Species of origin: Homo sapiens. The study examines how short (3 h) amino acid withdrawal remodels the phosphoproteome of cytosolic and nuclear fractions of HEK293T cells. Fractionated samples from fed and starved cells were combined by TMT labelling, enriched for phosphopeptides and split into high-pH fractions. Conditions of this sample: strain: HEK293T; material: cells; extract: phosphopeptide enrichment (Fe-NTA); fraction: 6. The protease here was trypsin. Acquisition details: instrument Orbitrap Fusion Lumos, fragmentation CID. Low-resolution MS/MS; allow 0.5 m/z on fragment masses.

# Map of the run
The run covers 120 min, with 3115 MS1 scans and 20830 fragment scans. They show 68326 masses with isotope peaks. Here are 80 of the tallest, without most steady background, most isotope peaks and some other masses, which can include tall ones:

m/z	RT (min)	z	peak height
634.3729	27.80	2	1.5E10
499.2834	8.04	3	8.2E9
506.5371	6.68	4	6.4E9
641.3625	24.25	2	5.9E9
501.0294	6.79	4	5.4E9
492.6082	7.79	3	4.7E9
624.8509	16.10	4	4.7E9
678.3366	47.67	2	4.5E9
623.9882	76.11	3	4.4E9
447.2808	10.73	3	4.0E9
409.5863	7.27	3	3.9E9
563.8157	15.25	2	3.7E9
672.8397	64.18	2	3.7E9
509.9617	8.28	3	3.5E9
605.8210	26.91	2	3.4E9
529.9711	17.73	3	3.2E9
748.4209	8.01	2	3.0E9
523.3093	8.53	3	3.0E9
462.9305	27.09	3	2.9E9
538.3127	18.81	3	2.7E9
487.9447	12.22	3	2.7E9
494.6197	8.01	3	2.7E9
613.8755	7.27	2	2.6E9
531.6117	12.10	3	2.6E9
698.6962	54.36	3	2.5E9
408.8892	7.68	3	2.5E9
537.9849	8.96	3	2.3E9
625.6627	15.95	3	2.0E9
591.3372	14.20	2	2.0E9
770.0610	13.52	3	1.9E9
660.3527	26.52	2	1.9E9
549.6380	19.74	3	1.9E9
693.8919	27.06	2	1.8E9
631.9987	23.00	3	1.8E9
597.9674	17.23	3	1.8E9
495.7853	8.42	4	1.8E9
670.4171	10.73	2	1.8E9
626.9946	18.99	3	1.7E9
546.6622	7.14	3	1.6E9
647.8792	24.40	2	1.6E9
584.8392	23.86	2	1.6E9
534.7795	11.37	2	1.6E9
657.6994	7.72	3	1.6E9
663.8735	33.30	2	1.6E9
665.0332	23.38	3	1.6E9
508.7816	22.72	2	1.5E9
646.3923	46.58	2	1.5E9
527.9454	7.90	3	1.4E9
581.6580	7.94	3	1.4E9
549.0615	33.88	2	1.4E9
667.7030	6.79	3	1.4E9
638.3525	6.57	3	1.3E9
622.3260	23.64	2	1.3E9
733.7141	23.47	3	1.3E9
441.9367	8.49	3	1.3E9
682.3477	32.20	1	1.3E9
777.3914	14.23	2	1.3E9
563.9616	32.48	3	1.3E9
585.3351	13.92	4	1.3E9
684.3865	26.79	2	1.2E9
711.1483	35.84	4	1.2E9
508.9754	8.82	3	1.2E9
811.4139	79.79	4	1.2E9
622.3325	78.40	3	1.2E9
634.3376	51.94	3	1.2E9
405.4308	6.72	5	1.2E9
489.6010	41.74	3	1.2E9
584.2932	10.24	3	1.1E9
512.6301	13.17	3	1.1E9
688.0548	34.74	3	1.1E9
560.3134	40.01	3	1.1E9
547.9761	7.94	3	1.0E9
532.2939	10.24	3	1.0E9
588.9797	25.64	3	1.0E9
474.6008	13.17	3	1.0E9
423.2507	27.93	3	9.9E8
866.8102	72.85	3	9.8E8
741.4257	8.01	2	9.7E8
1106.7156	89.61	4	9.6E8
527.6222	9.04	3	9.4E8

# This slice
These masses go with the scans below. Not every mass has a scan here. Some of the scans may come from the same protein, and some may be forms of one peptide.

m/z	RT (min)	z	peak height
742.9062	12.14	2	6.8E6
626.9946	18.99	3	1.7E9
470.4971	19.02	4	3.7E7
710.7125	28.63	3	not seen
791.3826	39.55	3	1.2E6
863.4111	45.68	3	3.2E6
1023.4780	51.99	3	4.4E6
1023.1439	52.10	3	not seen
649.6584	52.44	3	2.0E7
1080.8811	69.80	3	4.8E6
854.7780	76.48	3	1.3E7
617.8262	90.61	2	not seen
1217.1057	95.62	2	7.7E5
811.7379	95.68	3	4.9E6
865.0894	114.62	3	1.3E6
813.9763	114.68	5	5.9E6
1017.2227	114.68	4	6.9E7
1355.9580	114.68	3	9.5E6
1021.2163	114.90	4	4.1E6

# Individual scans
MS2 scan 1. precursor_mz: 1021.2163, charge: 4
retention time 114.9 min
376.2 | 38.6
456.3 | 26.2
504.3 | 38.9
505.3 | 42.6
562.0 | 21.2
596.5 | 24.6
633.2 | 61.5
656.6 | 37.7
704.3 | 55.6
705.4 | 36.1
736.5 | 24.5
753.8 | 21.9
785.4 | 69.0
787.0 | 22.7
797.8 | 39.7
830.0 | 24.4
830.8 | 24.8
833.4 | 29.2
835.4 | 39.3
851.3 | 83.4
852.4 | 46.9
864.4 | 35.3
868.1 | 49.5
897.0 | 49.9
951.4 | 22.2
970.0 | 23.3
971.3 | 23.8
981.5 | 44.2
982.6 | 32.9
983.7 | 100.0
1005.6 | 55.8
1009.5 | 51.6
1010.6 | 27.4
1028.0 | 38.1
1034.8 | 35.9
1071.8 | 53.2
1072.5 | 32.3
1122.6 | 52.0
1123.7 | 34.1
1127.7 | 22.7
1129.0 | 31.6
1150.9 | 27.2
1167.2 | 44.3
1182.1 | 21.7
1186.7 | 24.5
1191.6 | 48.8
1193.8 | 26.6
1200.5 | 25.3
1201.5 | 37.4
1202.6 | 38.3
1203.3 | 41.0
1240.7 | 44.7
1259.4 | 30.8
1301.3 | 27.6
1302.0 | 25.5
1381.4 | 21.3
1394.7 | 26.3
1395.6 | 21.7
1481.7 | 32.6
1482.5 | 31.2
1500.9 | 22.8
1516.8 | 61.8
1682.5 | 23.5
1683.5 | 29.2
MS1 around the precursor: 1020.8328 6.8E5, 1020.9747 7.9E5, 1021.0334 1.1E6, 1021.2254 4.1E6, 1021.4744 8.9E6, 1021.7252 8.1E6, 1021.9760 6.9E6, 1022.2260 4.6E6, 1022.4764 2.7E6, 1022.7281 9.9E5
Annotated peaks: {"851.3": "y5", "633.2": "y3", "704.3": "y4", "1122.6": "y8", "852.4": "y5 13C", "1167.2": "b19²⁺", "504.3": "y2", "376.2": "y1", "1202.6": "b20²⁺", "1028.0": "b17²⁺", "1123.7": "y8 13C", "1259.4": "b21²⁺", "833.4": "y5-H2O", "1683.5": "b13 13C", "1200.5": "y20²⁺", "736.5": "b12-H3PO4²⁺", "1682.5": "b13", "562.0": "y8²⁺"}
Best candidate: [+229.1629]-ALGGEDS[+79.9663]ENEEELGDEAMM[+15.9949]ALDQSLASLFAEQK[+229.1629]
Confidence: low
Lower-ranked matches: [+229.1629]-ALGGEDS[+79.9663]ENEEELGDEAM[+15.9949]MALDQSLASLFAEQK[+229.1629] (low)
Too few site-determining ions to place the modification firmly.
Source protein: Myb-binding protein 1A (MYBBP1A, Q9BQG0)

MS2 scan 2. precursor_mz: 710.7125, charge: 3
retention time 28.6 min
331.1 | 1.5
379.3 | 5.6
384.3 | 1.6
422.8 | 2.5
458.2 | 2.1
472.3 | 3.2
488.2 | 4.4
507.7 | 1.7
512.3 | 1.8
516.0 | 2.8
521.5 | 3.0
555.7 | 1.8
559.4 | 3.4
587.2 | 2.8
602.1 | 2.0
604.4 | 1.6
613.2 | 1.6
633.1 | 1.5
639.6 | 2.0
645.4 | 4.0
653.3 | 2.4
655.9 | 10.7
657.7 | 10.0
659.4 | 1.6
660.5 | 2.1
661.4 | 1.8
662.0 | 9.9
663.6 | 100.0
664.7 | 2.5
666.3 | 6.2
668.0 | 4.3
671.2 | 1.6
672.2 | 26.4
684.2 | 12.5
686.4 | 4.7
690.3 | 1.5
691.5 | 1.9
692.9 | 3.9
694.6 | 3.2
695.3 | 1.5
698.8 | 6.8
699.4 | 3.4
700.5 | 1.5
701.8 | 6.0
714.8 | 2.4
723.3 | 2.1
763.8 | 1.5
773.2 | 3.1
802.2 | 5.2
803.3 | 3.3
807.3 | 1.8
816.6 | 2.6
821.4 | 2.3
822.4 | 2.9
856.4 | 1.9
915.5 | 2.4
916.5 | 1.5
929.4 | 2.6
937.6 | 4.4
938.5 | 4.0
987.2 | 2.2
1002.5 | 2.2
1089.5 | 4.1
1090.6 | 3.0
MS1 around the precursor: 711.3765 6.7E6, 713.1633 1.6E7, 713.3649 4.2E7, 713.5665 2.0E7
Annotated peaks: {"655.9": "b8-H2O²⁺", "379.3": "b3-H3PO4²⁺", "488.2": "y4", "1089.5": "y10", "773.2": "b11-H3PO4²⁺", "1090.6": "y10 13C", "516.0": "b6-H3PO4²⁺", "816.6": "b12-H3PO4²⁺", "929.4": "b14-H3PO4²⁺", "422.8": "b4-H3PO4²⁺", "915.5": "y8", "1002.5": "y9", "458.2": "y8²⁺", "660.5": "a2", "916.5": "y8 13C"}
Best candidate: [+229.1629]-K[+229.1629]TS[+79.9663]SVSSISQVSPER
Confidence: medium
Lower-ranked matches: [+229.1629]-K[+229.1629]TSS[+79.9663]VSSISQVSPER (very low); [+229.1629]-K[+229.1629]T[+79.9663]SSVSSISQVSPER (very low)
Too few site-determining ions to place the modification firmly.
Source protein: Phosphatidylinositol 4-kinase alpha (PI4KA, P42356)

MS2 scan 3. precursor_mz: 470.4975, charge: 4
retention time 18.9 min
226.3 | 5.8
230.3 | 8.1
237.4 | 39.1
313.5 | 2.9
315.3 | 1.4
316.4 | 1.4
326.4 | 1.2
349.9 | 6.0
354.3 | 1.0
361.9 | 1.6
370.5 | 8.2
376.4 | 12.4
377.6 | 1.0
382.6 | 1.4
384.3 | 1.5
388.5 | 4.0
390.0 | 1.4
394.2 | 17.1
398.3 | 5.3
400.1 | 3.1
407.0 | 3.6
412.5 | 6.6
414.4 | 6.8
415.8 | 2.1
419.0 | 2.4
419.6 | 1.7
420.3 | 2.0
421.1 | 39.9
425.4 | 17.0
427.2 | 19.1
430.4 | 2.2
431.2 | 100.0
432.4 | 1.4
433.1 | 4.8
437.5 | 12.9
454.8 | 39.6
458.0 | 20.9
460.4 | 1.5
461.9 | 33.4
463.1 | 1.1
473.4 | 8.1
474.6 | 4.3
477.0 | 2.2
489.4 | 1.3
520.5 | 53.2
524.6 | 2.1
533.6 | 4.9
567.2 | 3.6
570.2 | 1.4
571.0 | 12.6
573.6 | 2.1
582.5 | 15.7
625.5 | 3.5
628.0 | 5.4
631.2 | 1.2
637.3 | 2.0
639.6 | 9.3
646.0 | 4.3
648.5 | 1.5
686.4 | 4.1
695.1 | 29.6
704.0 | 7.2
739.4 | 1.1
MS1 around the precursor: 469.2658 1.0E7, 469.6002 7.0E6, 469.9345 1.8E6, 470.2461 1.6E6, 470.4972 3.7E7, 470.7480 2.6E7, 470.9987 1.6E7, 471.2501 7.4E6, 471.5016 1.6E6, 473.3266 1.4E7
Annotated peaks: {"520.5": "y7²⁺", "421.1": "b6²⁺", "237.4": "y2²⁺", "695.1": "b11-H2O²⁺", "582.5": "b9-H2O²⁺", "571.0": "y8²⁺", "376.4": "y1", "370.5": "b5²⁺", "473.4": "y2", "414.4": "b2", "628.0": "y9²⁺", "625.5": "b4", "477.0": "y6²⁺", "377.6": "y1 13C"}
Best candidate: [+229.1629]-ALPNNTSSS[+79.9663]PQPK[+229.1629]
Confidence: fairly high
Source protein: Cellular tumor antigen p53 (TP53, P04637)

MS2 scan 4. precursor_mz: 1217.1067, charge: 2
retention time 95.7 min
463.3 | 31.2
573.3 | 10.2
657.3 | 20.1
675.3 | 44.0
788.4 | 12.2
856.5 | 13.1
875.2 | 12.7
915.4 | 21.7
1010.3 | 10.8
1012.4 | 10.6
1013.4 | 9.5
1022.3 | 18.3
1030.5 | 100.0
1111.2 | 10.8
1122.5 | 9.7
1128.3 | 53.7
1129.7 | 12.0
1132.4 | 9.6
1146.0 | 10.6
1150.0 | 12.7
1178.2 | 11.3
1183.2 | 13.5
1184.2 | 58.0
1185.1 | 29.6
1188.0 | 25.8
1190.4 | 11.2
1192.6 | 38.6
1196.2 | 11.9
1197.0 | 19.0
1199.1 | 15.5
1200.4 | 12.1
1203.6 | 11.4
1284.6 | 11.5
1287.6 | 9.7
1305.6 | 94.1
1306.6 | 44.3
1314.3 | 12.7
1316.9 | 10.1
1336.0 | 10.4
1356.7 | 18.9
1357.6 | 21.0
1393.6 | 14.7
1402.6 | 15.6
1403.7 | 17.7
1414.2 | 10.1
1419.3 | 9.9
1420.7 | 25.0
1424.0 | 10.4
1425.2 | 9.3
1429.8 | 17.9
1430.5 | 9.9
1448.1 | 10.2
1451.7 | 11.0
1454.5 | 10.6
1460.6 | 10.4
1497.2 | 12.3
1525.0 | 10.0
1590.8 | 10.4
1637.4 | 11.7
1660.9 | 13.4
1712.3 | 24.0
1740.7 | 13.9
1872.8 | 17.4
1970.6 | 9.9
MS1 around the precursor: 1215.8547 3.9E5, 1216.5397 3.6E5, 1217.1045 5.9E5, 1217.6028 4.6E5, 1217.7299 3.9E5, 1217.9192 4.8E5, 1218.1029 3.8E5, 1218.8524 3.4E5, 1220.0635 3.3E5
Annotated peaks: {"1030.5": "b8-H3PO4", "1305.6": "y10", "1128.3": "b8", "1306.6": "y10 13C", "675.3": "y4", "463.3": "y2", "1420.7": "y11", "915.4": "b7-H3PO4", "657.3": "y4-H2O", "1022.3": "y7", "1872.8": "b16-H3PO4", "1402.6": "y11-H2O", "1393.6": "b11-H2O", "1740.7": "b14-H2O", "1660.9": "b14-H3PO4", "875.2": "y6", "788.4": "y5", "1460.6": "b12-H3PO4", "573.3": "b3", "1287.6": "y10-H2O"}
Best candidate: [+229.1629]-IMVGS[+79.9663]TDDPSVFSLPDSK[+229.1629]
Confidence: medium
Lower-ranked matches: [+229.1629]-IMVGST[+79.9663]DDPSVFSLPDSK[+229.1629] (very low)
Too few site-determining ions to place the modification firmly.
Source protein: 5'-AMP-activated protein kinase subunit beta-2 (PRKAB2, O43741)

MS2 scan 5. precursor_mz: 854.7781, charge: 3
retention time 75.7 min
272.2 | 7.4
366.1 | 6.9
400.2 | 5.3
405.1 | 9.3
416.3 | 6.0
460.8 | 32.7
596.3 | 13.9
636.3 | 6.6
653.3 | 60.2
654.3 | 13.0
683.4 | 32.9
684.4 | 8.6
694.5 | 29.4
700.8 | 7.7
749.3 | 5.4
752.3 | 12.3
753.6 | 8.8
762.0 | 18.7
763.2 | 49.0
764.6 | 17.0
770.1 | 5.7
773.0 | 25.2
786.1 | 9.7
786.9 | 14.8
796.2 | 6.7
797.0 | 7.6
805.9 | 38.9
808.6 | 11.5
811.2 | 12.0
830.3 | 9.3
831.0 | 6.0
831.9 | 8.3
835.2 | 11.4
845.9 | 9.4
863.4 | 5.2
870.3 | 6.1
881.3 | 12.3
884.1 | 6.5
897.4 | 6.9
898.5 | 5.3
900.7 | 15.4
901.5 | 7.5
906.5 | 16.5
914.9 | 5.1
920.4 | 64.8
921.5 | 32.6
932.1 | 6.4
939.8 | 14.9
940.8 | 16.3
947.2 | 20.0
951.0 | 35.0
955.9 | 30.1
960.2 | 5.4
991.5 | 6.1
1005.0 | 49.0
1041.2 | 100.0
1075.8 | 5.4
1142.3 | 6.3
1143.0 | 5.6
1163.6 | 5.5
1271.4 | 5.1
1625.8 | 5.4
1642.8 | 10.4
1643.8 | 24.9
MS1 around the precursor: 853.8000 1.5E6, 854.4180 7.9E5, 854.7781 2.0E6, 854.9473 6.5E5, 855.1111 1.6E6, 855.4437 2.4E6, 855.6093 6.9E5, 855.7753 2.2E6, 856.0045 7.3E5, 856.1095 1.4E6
Annotated peaks: {"920.4": "y9", "653.3": "y6", "683.4": "b5", "460.8": "y9²⁺", "921.5": "y9 13C", "955.9": "b17²⁺", "773.0": "b14-H3PO4²⁺", "947.2": "b7", "940.8": "y18²⁺", "596.3": "y5", "654.3": "y6 13C", "752.3": "y7", "808.6": "y16²⁺", "1642.8": "b14", "786.1": "b13²⁺", "684.4": "b5 13C", "700.8": "b11²⁺", "272.2": "y2", "991.5": "y10", "870.3": "b15²⁺", "416.3": "b2", "1625.8": "b14-NH3", "400.2": "y3", "1271.4": "b10"}
Best candidate: [+229.1629]-VSPGLPS[+79.9663]PNLENGAPAVGPVQPR
Confidence: fairly high
Lower-ranked matches: [+229.1629]-VS[+79.9663]PGLPSPNLENGAPAVGPVQPR (very low)
Too few site-determining ions to place the modification firmly.
Source protein: LIM domain-containing protein 1 (LIMD1, Q9UGP4)

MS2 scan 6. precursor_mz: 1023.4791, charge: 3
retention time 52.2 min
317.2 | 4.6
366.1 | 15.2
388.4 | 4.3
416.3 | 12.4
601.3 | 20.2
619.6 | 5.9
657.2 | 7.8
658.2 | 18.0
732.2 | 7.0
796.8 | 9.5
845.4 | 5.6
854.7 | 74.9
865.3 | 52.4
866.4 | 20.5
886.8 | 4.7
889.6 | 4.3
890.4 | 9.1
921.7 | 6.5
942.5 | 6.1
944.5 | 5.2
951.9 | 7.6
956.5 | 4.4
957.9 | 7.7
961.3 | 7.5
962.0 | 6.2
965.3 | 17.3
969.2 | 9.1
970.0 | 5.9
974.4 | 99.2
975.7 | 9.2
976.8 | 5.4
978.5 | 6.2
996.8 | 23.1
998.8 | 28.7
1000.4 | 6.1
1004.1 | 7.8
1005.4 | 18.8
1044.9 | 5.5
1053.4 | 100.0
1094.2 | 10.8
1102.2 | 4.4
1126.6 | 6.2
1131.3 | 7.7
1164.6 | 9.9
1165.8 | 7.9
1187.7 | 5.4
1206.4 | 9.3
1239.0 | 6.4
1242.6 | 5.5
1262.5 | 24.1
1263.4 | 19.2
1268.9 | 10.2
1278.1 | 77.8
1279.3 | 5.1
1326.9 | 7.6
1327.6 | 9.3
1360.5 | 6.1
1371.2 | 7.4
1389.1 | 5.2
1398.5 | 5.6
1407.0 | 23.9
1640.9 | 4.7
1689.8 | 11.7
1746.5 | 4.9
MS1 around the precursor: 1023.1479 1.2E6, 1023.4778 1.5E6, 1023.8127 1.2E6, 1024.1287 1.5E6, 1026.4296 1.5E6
Annotated peaks: {"1053.4": "b18-H3PO4²⁺", "974.4": "b16-H2O²⁺ or b16-NH3²⁺", "1278.1": "y24²⁺", "854.7": "b14²⁺", "865.3": "y9", "1262.5": "y13-H3PO4", "866.4": "y9 13C", "1263.4": "y13-H3PO4 13C", "1005.4": "y11-H3PO4", "416.3": "b2", "1689.8": "b14-H2O", "796.8": "b13²⁺", "1327.6": "y26-H3PO4²⁺", "1206.4": "b21-NH3²⁺", "890.4": "b15²⁺", "1360.5": "y13", "1398.5": "b26-H3PO4²⁺", "944.5": "y18-H3PO4²⁺", "317.2": "b1", "388.4": "a2"}
Best candidate: [+229.1629]-SVPQSGPTVRPQEDAWAS[+79.9663]PGAYGMGGR picked at isotope +1
Confidence: high
Source protein: BAG family molecular chaperone regulator 4 (BAG4, O95429)

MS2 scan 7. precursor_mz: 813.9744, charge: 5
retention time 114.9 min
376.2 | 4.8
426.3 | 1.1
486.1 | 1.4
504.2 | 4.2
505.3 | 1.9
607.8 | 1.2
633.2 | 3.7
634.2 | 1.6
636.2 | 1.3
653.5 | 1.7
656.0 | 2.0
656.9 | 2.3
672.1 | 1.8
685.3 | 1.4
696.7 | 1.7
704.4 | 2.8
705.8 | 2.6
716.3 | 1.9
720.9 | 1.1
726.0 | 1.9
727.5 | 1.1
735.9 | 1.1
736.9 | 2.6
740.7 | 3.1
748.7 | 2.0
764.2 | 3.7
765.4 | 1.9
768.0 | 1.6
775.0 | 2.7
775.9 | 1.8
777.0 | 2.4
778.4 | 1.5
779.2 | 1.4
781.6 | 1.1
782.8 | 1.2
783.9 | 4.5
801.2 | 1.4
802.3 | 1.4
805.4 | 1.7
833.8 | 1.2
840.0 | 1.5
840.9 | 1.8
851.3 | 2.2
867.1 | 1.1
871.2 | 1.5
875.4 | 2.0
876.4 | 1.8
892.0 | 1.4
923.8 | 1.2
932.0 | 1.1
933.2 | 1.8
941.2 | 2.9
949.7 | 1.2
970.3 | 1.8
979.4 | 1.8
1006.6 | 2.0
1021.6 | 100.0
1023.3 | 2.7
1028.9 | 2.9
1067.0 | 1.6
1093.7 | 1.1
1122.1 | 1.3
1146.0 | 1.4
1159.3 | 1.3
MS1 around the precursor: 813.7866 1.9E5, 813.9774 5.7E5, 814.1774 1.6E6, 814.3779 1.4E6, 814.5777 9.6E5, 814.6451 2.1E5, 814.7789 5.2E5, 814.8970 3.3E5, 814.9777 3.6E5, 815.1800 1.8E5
Annotated peaks: {"376.2": "y1", "504.2": "y2", "633.2": "y3", "704.4": "y4", "851.3": "y5", "1006.6": "y16²⁺", "505.3": "y2 13C", "634.2": "y3 13C"}
Best candidate: [+229.1629]-ALGGEDS[+79.9663]ENEEELGDEAMMALDQSLASLFAEQK[+229.1629]
Confidence: medium
Source protein: Myb-binding protein 1A (MYBBP1A, Q9BQG0), if the peptide is right

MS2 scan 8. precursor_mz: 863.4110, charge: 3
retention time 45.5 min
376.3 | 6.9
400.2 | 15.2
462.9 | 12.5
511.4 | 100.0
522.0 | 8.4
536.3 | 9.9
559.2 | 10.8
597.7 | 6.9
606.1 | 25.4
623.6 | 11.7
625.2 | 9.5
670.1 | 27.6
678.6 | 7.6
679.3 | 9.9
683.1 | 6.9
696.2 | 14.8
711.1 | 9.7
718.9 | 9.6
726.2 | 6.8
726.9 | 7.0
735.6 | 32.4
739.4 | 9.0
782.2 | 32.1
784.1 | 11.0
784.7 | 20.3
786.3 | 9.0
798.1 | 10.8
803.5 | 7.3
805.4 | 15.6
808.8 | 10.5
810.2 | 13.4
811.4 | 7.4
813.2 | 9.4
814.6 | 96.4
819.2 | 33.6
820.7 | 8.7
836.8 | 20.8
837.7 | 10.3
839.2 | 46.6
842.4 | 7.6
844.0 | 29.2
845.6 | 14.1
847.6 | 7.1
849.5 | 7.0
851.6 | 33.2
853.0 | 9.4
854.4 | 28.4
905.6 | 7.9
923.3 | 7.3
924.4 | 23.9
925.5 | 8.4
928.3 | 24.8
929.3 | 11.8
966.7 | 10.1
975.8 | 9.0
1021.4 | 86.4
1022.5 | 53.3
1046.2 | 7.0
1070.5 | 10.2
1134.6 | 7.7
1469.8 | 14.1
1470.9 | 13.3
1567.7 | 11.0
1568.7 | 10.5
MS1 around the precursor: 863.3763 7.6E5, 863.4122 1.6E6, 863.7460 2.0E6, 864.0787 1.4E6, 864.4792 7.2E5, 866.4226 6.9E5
Annotated peaks: {"511.4": "y8²⁺ or b7²⁺", "1021.4": "b7 or y8", "819.2": "y14-H3PO4²⁺", "735.6": "b12-H3PO4²⁺", "854.4": "b6", "924.4": "y7", "784.7": "y13²⁺ or b12²⁺", "400.2": "b2", "696.2": "y5", "1469.8": "b12-H3PO4", "1470.9": "b12-H3PO4 13C", "462.9": "y7²⁺", "1567.7": "y13 or b12", "559.2": "y4", "1070.5": "b8-H3PO4 or b17-H2O²⁺", "966.7": "b16-H3PO4²⁺", "711.1": "y12²⁺", "718.9": "b11-H2O²⁺", "625.2": "b4", "739.4": "b5", "678.6": "b11-H3PO4²⁺", "923.3": "b7-H3PO4", "1046.2": "y18-H3PO4²⁺"}
Best candidate: [+229.1629]-VAPQNDS[+79.9663]FGTQLPPMHQQQR
Confidence: medium
Lower-ranked matches: [+229.1629]-VAPQNDSFGT[+79.9663]QLPPMHQQQR (very low)
Too few site-determining ions to place the modification firmly.
Source protein: Isoform 2 of Far upstream element-binding protein 1 (FUBP1, Q96AE4-2)

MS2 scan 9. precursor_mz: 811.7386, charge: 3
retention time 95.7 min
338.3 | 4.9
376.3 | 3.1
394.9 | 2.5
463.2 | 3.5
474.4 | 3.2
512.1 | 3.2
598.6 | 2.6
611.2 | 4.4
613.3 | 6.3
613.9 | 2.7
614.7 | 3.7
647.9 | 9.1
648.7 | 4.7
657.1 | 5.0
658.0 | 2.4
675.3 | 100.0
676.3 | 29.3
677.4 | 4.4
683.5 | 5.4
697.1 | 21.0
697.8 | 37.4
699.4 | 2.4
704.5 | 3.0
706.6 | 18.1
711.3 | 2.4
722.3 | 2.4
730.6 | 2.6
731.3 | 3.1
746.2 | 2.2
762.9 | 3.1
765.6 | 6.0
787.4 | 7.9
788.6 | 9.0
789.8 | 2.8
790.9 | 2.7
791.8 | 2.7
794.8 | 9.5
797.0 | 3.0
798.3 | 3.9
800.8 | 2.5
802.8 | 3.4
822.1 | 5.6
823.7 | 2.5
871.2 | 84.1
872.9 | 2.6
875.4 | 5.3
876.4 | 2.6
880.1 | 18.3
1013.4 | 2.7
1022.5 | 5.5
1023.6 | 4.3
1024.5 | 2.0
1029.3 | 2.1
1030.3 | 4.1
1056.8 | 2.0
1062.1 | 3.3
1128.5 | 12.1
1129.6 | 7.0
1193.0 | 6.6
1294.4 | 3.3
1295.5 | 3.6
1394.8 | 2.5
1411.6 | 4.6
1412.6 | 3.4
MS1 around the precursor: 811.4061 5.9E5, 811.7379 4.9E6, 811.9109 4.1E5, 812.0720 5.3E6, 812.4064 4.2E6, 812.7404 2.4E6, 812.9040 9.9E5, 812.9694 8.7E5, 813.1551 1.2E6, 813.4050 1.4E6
Annotated peaks: {"675.3": "y4", "871.2": "b14-H2O²⁺", "697.8": "b11-H2O²⁺", "676.3": "y4 13C", "880.1": "b14²⁺", "706.6": "b11²⁺", "1128.5": "b8", "647.9": "b10-H2O²⁺", "788.6": "y5", "1129.6": "b8 13C", "1022.5": "y7", "875.4": "y6", "1411.6": "b11", "1023.6": "y7 13C", "463.2": "y2", "1412.6": "b11 13C", "474.4": "b2", "376.3": "y1", "1013.4": "b7", "876.4": "y6 13C", "699.4": "b5-H3PO4"}
Best candidate: [+229.1629]-IMVGS[+79.9663]TDDPSVFSLPDSK[+229.1629]
Confidence: medium
Lower-ranked matches: [+229.1629]-IMVGST[+79.9663]DDPSVFSLPDSK[+229.1629] (very low)
Too few site-determining ions to place the modification firmly.
Source protein: 5'-AMP-activated protein kinase subunit beta-2 (PRKAB2, O43741)

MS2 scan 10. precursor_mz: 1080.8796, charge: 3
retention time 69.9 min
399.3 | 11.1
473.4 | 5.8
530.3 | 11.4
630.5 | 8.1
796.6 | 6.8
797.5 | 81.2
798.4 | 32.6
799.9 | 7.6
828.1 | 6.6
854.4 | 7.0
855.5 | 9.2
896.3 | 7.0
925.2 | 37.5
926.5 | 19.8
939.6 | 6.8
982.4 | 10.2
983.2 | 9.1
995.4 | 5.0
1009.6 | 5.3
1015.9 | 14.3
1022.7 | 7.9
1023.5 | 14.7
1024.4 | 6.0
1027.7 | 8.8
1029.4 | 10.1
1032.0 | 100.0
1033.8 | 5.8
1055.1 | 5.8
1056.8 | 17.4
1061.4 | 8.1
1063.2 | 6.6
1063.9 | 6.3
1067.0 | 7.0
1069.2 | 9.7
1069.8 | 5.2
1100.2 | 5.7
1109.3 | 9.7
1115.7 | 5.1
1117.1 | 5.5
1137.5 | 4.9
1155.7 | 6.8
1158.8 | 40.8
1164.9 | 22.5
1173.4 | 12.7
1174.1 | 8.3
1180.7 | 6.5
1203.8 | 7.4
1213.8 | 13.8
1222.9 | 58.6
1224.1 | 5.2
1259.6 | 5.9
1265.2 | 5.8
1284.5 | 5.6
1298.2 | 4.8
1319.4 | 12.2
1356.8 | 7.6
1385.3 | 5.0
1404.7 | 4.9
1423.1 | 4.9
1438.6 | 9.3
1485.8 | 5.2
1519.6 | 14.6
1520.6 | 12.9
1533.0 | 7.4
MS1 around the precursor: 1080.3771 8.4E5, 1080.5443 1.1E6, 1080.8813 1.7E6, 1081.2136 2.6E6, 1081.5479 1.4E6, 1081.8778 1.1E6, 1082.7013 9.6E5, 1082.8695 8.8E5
Annotated peaks: {"797.5": "y6", "1222.9": "b23²⁺", "1158.8": "y22²⁺", "925.2": "b7", "798.4": "y6 13C", "1213.8": "b23-H2O²⁺", "530.3": "y3", "399.3": "y6²⁺", "1109.3": "b9 or b20²⁺", "855.5": "y16²⁺", "1174.1": "b23-H3PO4²⁺", "1061.4": "y21-H3PO4²⁺", "896.3": "y7", "854.4": "b6", "939.6": "y18²⁺", "473.4": "y2", "1137.5": "b21²⁺"}
Best candidate: [+229.1629]-SYLSSSAPSSS[+79.9663]PAGLDGSQQGAVPGLGPK[+229.1629]
Confidence: low
Lower-ranked matches: [+229.1629]-SYLSSSAPSS[+79.9663]SPAGLDGSQQGAVPGLGPK[+229.1629] (very low); [+229.1629]-SYLSSSAPS[+79.9663]SSPAGLDGSQQGAVPGLGPK[+229.1629] (very low)
Too few site-determining ions to place the modification firmly.
Source protein: LIM domain-containing protein 1 (LIMD1, Q9UGP4)

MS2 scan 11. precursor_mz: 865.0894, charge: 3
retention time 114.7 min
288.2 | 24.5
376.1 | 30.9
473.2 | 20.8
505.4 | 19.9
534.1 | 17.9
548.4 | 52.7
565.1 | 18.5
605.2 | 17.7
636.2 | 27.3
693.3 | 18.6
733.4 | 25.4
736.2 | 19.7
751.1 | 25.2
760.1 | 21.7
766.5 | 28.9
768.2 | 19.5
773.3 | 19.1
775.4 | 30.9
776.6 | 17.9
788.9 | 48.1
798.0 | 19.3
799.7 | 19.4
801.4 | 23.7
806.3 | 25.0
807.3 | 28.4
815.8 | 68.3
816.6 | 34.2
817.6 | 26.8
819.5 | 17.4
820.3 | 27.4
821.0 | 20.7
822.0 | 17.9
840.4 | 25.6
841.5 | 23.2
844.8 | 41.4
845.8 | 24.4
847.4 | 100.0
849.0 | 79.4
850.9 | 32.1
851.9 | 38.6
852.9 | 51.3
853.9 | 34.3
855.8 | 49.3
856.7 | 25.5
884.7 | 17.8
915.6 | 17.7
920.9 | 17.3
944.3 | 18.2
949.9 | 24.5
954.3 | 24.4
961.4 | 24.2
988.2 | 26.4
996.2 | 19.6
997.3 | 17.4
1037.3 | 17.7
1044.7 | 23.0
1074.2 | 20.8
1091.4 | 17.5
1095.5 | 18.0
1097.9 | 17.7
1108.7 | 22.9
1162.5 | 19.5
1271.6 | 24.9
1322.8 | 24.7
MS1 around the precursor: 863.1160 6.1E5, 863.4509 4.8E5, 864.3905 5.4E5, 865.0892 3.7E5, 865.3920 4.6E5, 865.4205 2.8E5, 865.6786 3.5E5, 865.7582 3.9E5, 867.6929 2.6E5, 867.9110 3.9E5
Annotated peaks: {"548.4": "b8²⁺", "775.4": "b12²⁺", "636.2": "y10²⁺", "1271.6": "y10", "1322.8": "b10", "799.7": "y13²⁺", "693.3": "y11²⁺", "944.3": "y7", "1095.5": "b17²⁺ or b8", "920.9": "y16-H3PO4²⁺"}
Best candidate: [+229.1629]-ALQLILDVLNPETS[+79.9663]EDENDR
Confidence: medium
Lower-ranked matches: [+229.1629]-ALQLILDVLNPET[+79.9663]SEDENDR (very low)
Too few site-determining ions to place the modification firmly.
Source protein: Myb-binding protein 1A (MYBBP1A, Q9BQG0)

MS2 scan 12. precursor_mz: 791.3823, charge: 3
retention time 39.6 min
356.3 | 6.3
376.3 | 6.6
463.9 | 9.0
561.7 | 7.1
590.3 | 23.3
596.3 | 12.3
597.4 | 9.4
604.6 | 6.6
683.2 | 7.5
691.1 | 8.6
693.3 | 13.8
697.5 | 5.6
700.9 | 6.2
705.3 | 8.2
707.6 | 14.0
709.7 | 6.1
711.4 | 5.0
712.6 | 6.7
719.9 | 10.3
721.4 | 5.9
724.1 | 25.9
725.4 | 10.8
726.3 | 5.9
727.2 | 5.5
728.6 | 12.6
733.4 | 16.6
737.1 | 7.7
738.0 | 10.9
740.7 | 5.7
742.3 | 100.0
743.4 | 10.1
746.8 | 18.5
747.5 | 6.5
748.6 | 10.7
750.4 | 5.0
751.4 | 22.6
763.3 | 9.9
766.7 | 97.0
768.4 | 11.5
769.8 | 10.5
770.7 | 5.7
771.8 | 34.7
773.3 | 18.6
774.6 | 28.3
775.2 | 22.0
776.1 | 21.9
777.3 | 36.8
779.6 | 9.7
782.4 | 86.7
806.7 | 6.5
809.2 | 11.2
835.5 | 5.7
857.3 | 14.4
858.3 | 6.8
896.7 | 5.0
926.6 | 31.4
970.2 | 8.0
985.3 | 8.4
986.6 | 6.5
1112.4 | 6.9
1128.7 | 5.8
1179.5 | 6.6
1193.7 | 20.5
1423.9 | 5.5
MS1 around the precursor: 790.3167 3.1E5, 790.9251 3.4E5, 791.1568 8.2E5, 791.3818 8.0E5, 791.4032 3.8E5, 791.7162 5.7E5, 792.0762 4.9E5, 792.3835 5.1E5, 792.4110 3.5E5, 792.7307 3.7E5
Annotated peaks: {"926.6": "y12", "724.1": "b13²⁺", "590.3": "y15²⁺", "1193.7": "b10", "748.6": "y19²⁺", "719.9": "y18²⁺", "763.3": "b5-NH3 or b14-H2O²⁺", "779.6": "b6-H3PO4", "463.9": "y12²⁺", "683.2": "b4", "1179.5": "y15"}
Best candidate: [+229.1629]-QSGT[+79.9663]PPGMGAPGVPGAAGVGGAGGR
Confidence: medium
Lower-ranked matches: [+229.1629]-QS[+79.9663]GTPPGMGAPGVPGAAGVGGAGGR (very low)
Too few site-determining ions to place the modification firmly.
Source protein: RAB11-binding protein RELCH (RELCH, Q9P260)

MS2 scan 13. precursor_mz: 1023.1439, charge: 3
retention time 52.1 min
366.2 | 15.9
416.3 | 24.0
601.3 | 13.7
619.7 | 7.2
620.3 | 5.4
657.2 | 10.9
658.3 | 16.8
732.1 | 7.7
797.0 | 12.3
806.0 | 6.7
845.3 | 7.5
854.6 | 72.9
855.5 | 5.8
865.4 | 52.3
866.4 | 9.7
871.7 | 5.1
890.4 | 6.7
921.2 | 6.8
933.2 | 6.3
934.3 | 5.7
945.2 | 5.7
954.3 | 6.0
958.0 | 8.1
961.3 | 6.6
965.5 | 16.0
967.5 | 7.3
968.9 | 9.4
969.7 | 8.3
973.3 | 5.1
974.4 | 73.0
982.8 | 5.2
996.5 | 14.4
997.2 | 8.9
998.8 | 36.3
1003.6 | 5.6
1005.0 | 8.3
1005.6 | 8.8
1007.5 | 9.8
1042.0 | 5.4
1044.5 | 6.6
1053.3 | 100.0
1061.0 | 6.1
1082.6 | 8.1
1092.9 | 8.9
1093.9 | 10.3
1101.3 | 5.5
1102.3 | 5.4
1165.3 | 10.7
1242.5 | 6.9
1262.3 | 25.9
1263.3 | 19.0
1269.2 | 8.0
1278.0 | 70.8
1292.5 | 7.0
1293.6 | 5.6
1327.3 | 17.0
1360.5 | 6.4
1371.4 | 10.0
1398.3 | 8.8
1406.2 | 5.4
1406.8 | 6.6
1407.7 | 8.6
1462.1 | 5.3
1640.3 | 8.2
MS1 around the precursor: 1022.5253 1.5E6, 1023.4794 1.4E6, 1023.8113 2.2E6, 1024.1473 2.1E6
Annotated peaks: {"1053.3": "b18-H3PO4²⁺", "974.4": "b16-H2O²⁺ or b16-NH3²⁺", "854.6": "b14²⁺", "1278.0": "y24²⁺", "865.4": "y9", "416.3": "b2", "965.5": "b8-H2O", "797.0": "b13²⁺", "1093.9": "y20²⁺", "866.4": "y9 13C", "1092.9": "y21-H3PO4²⁺ or b18-H2O²⁺", "1005.6": "y11-H3PO4", "1398.3": "b26-H3PO4²⁺", "1082.6": "b9", "1269.2": "y24-H2O²⁺", "1044.5": "y20-H3PO4²⁺", "1360.5": "y13"}
Best candidate: [+229.1629]-SVPQSGPTVRPQEDAWAS[+79.9663]PGAYGMGGR
Confidence: high
Source protein: BAG family molecular chaperone regulator 4 (BAG4, O95429)

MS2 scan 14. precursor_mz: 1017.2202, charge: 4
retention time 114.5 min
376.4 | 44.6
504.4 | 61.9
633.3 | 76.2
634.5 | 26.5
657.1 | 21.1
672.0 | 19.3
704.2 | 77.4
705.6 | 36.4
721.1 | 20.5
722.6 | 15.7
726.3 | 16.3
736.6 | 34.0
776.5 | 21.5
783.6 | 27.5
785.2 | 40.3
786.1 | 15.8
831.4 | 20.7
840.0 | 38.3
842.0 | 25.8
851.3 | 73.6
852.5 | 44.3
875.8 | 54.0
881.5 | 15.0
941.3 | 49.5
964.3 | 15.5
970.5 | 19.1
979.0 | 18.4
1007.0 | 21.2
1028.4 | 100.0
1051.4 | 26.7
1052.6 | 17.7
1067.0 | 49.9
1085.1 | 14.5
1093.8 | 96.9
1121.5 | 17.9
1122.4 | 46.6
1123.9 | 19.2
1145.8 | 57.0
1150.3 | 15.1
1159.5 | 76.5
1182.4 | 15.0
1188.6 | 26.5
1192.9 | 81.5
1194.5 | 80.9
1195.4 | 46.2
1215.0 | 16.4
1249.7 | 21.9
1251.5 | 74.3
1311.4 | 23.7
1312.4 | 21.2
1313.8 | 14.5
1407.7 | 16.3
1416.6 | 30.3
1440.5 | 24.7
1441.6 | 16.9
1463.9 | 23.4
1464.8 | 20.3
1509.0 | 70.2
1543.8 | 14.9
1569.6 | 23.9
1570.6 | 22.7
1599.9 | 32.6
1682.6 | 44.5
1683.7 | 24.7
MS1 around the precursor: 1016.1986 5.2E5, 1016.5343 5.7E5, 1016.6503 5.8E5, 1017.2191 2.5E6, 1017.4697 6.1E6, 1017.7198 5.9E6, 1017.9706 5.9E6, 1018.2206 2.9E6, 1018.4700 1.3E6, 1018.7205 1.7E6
Annotated peaks: {"1028.4": "b17²⁺", "1093.8": "b18²⁺", "1192.9": "y20²⁺", "1194.5": "b20²⁺", "704.2": "y4", "633.3": "y3", "851.3": "y5", "504.4": "y2", "1145.8": "b20-H3PO4²⁺", "1122.4": "y8", "376.4": "y1", "1682.6": "b13", "852.5": "y5 13C", "840.0": "y13²⁺", "783.6": "y12²⁺", "1051.4": "y7", "634.5": "y3 13C", "842.0": "b13²⁺", "1440.5": "b11", "1683.7": "b13 13C", "1569.6": "b12", "1311.4": "b10", "1570.6": "b12 13C", "1312.4": "b10 13C", "1007.0": "y16²⁺", "657.1": "b5", "970.5": "b8-H3PO4", "979.0": "b17-H3PO4²⁺", "1052.6": "y7 13C", "1441.6": "b11 13C", "964.3": "y6", "1182.4": "b9", "1313.8": "y22²⁺"}
Best candidate: [+229.1629]-ALGGEDS[+79.9663]ENEEELGDEAMMALDQSLASLFAEQK[+229.1629]
Confidence: high
Source protein: Myb-binding protein 1A (MYBBP1A, Q9BQG0)

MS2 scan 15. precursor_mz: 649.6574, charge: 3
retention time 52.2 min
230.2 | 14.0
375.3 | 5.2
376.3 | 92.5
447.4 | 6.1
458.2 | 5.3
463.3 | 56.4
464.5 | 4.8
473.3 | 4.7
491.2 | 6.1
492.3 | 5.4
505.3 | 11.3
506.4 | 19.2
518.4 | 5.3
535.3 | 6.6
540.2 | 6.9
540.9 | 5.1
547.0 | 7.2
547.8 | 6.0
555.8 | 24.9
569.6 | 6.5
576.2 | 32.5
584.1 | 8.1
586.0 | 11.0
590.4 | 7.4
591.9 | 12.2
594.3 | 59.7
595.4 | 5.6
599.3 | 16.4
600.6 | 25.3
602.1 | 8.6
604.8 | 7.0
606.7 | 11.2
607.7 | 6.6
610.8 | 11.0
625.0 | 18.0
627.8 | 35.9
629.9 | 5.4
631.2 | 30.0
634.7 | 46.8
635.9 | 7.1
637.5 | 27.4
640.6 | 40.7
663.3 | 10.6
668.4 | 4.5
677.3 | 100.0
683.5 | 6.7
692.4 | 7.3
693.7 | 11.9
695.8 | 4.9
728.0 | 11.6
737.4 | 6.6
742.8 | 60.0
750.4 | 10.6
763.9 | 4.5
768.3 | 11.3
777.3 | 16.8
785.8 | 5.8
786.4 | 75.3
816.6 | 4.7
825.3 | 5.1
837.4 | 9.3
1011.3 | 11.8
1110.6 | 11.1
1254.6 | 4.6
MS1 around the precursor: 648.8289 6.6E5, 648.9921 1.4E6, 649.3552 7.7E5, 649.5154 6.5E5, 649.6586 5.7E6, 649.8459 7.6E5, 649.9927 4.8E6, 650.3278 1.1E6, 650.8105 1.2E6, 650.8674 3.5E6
Annotated peaks: {"677.3": "b12²⁺", "376.3": "y1", "786.4": "b14²⁺", "742.8": "b13²⁺", "594.3": "y3", "463.3": "y2", "627.8": "b11²⁺", "555.8": "b9²⁺", "506.4": "b8²⁺", "777.3": "b14-H2O²⁺", "599.3": "b10²⁺", "1011.3": "b8", "768.3": "b5", "1110.6": "b9", "750.4": "y5", "837.4": "y6", "737.4": "b14-H3PO4²⁺", "595.4": "y3 13C", "825.3": "b6", "464.5": "y2 13C", "1254.6": "b11", "668.4": "b12-H2O²⁺"}
Best candidate: [+229.1629]-SNS[+79.9663]GLGGEVSGVMSK[+229.1629]
Confidence: medium
Lower-ranked matches: [+229.1629]-S[+79.9663]NSGLGGEVSGVMSK[+229.1629] (very low)
Too few site-determining ions to place the modification firmly.
Source protein: LIM domain-containing protein 1 (LIMD1, Q9UGP4)

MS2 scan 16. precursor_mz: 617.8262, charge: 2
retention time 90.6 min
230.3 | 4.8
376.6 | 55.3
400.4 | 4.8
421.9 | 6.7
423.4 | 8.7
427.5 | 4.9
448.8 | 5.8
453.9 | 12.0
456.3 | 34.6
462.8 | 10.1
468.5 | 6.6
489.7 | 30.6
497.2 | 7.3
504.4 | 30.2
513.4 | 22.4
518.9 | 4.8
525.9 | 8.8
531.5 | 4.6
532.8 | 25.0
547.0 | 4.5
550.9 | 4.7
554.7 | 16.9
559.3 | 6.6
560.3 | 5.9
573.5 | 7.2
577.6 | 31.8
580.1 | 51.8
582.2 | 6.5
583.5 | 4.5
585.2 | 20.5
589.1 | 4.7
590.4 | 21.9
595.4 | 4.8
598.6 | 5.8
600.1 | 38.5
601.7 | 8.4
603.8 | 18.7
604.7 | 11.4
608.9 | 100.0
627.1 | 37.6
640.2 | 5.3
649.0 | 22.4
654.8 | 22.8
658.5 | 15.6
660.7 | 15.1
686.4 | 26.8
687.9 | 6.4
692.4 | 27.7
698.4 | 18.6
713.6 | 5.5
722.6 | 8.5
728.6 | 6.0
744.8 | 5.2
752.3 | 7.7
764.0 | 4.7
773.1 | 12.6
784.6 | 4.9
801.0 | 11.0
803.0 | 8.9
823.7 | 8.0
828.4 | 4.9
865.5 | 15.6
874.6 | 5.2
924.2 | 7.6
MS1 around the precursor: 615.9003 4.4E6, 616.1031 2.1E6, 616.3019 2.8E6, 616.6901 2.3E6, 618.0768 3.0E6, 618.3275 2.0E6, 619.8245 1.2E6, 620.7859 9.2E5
Annotated peaks: no assignments
Best candidate: no confident match

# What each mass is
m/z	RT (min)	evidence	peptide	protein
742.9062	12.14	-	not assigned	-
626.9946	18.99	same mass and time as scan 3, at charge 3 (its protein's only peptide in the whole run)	[+229.1629]-ALPNNTSSS[+79.9663]PQPK[+229.1629]	TP53 (rests on one peptide)
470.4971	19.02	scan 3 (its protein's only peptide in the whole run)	[+229.1629]-ALPNNTSSS[+79.9663]PQPK[+229.1629]	TP53 (rests on one peptide)
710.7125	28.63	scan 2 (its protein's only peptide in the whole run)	[+229.1629]-K[+229.1629]TS[+79.9663]SVSSISQVSPER (site uncertain)	PI4KA (rests on one peptide)
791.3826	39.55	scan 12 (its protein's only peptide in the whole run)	[+229.1629]-QSGT[+79.9663]PPGMGAPGVPGAAGVGGAGGR (site uncertain)	RELCH (rests on one peptide)
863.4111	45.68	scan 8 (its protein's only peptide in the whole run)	[+229.1629]-VAPQNDS[+79.9663]FGTQLPPMHQQQR (site uncertain)	FUBP1 (rests on one peptide)
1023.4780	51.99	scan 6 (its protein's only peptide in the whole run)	[+229.1629]-SVPQSGPTVRPQEDAWAS[+79.9663]PGAYGMGGR picked at isotope +1	BAG4 (rests on one peptide)
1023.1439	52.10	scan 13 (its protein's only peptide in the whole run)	[+229.1629]-SVPQSGPTVRPQEDAWAS[+79.9663]PGAYGMGGR	BAG4 (rests on one peptide)
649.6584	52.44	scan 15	[+229.1629]-SNS[+79.9663]GLGGEVSGVMSK[+229.1629] (site uncertain)	LIMD1
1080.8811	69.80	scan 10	[+229.1629]-SYLSSSAPSSS[+79.9663]PAGLDGSQQGAVPGLGPK[+229.1629] (site uncertain)	LIMD1
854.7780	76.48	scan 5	[+229.1629]-VSPGLPS[+79.9663]PNLENGAPAVGPVQPR (site uncertain)	LIMD1
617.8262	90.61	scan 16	not assigned	-
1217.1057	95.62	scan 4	[+229.1629]-IMVGS[+79.9663]TDDPSVFSLPDSK[+229.1629] (site uncertain)	PRKAB2
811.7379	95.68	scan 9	[+229.1629]-IMVGS[+79.9663]TDDPSVFSLPDSK[+229.1629] (site uncertain)	PRKAB2
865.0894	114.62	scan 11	[+229.1629]-ALQLILDVLNPETS[+79.9663]EDENDR (site uncertain)	MYBBP1A
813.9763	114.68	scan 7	[+229.1629]-ALGGEDS[+79.9663]ENEEELGDEAMMALDQSLASLFAEQK[+229.1629] (uncertain)	MYBBP1A, if the peptide is right
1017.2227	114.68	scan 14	[+229.1629]-ALGGEDS[+79.9663]ENEEELGDEAMMALDQSLASLFAEQK[+229.1629]	MYBBP1A
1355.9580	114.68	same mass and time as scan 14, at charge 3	[+229.1629]-ALGGEDS[+79.9663]ENEEELGDEAMMALDQSLASLFAEQK[+229.1629]	MYBBP1A
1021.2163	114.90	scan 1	[+229.1629]-ALGGEDS[+79.9663]ENEEELGDEAMM[+15.9949]ALDQSLASLFAEQK[+229.1629] (site uncertain)	MYBBP1A

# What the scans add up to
- Scans 1, 11 and 14: 2 peptides of Myb-binding protein 1A (MYBBP1A, Q9BQG0). These scans cover residues 685-704 and 769-801 of its 1328 residues. Scan 7 may belong here too.
- Scans 5, 10 and 15: 3 peptides of LIM domain-containing protein 1 (LIMD1, Q9UGP4). These scans cover residues 271-293, 314-328 and 343-371 of its 676 residues.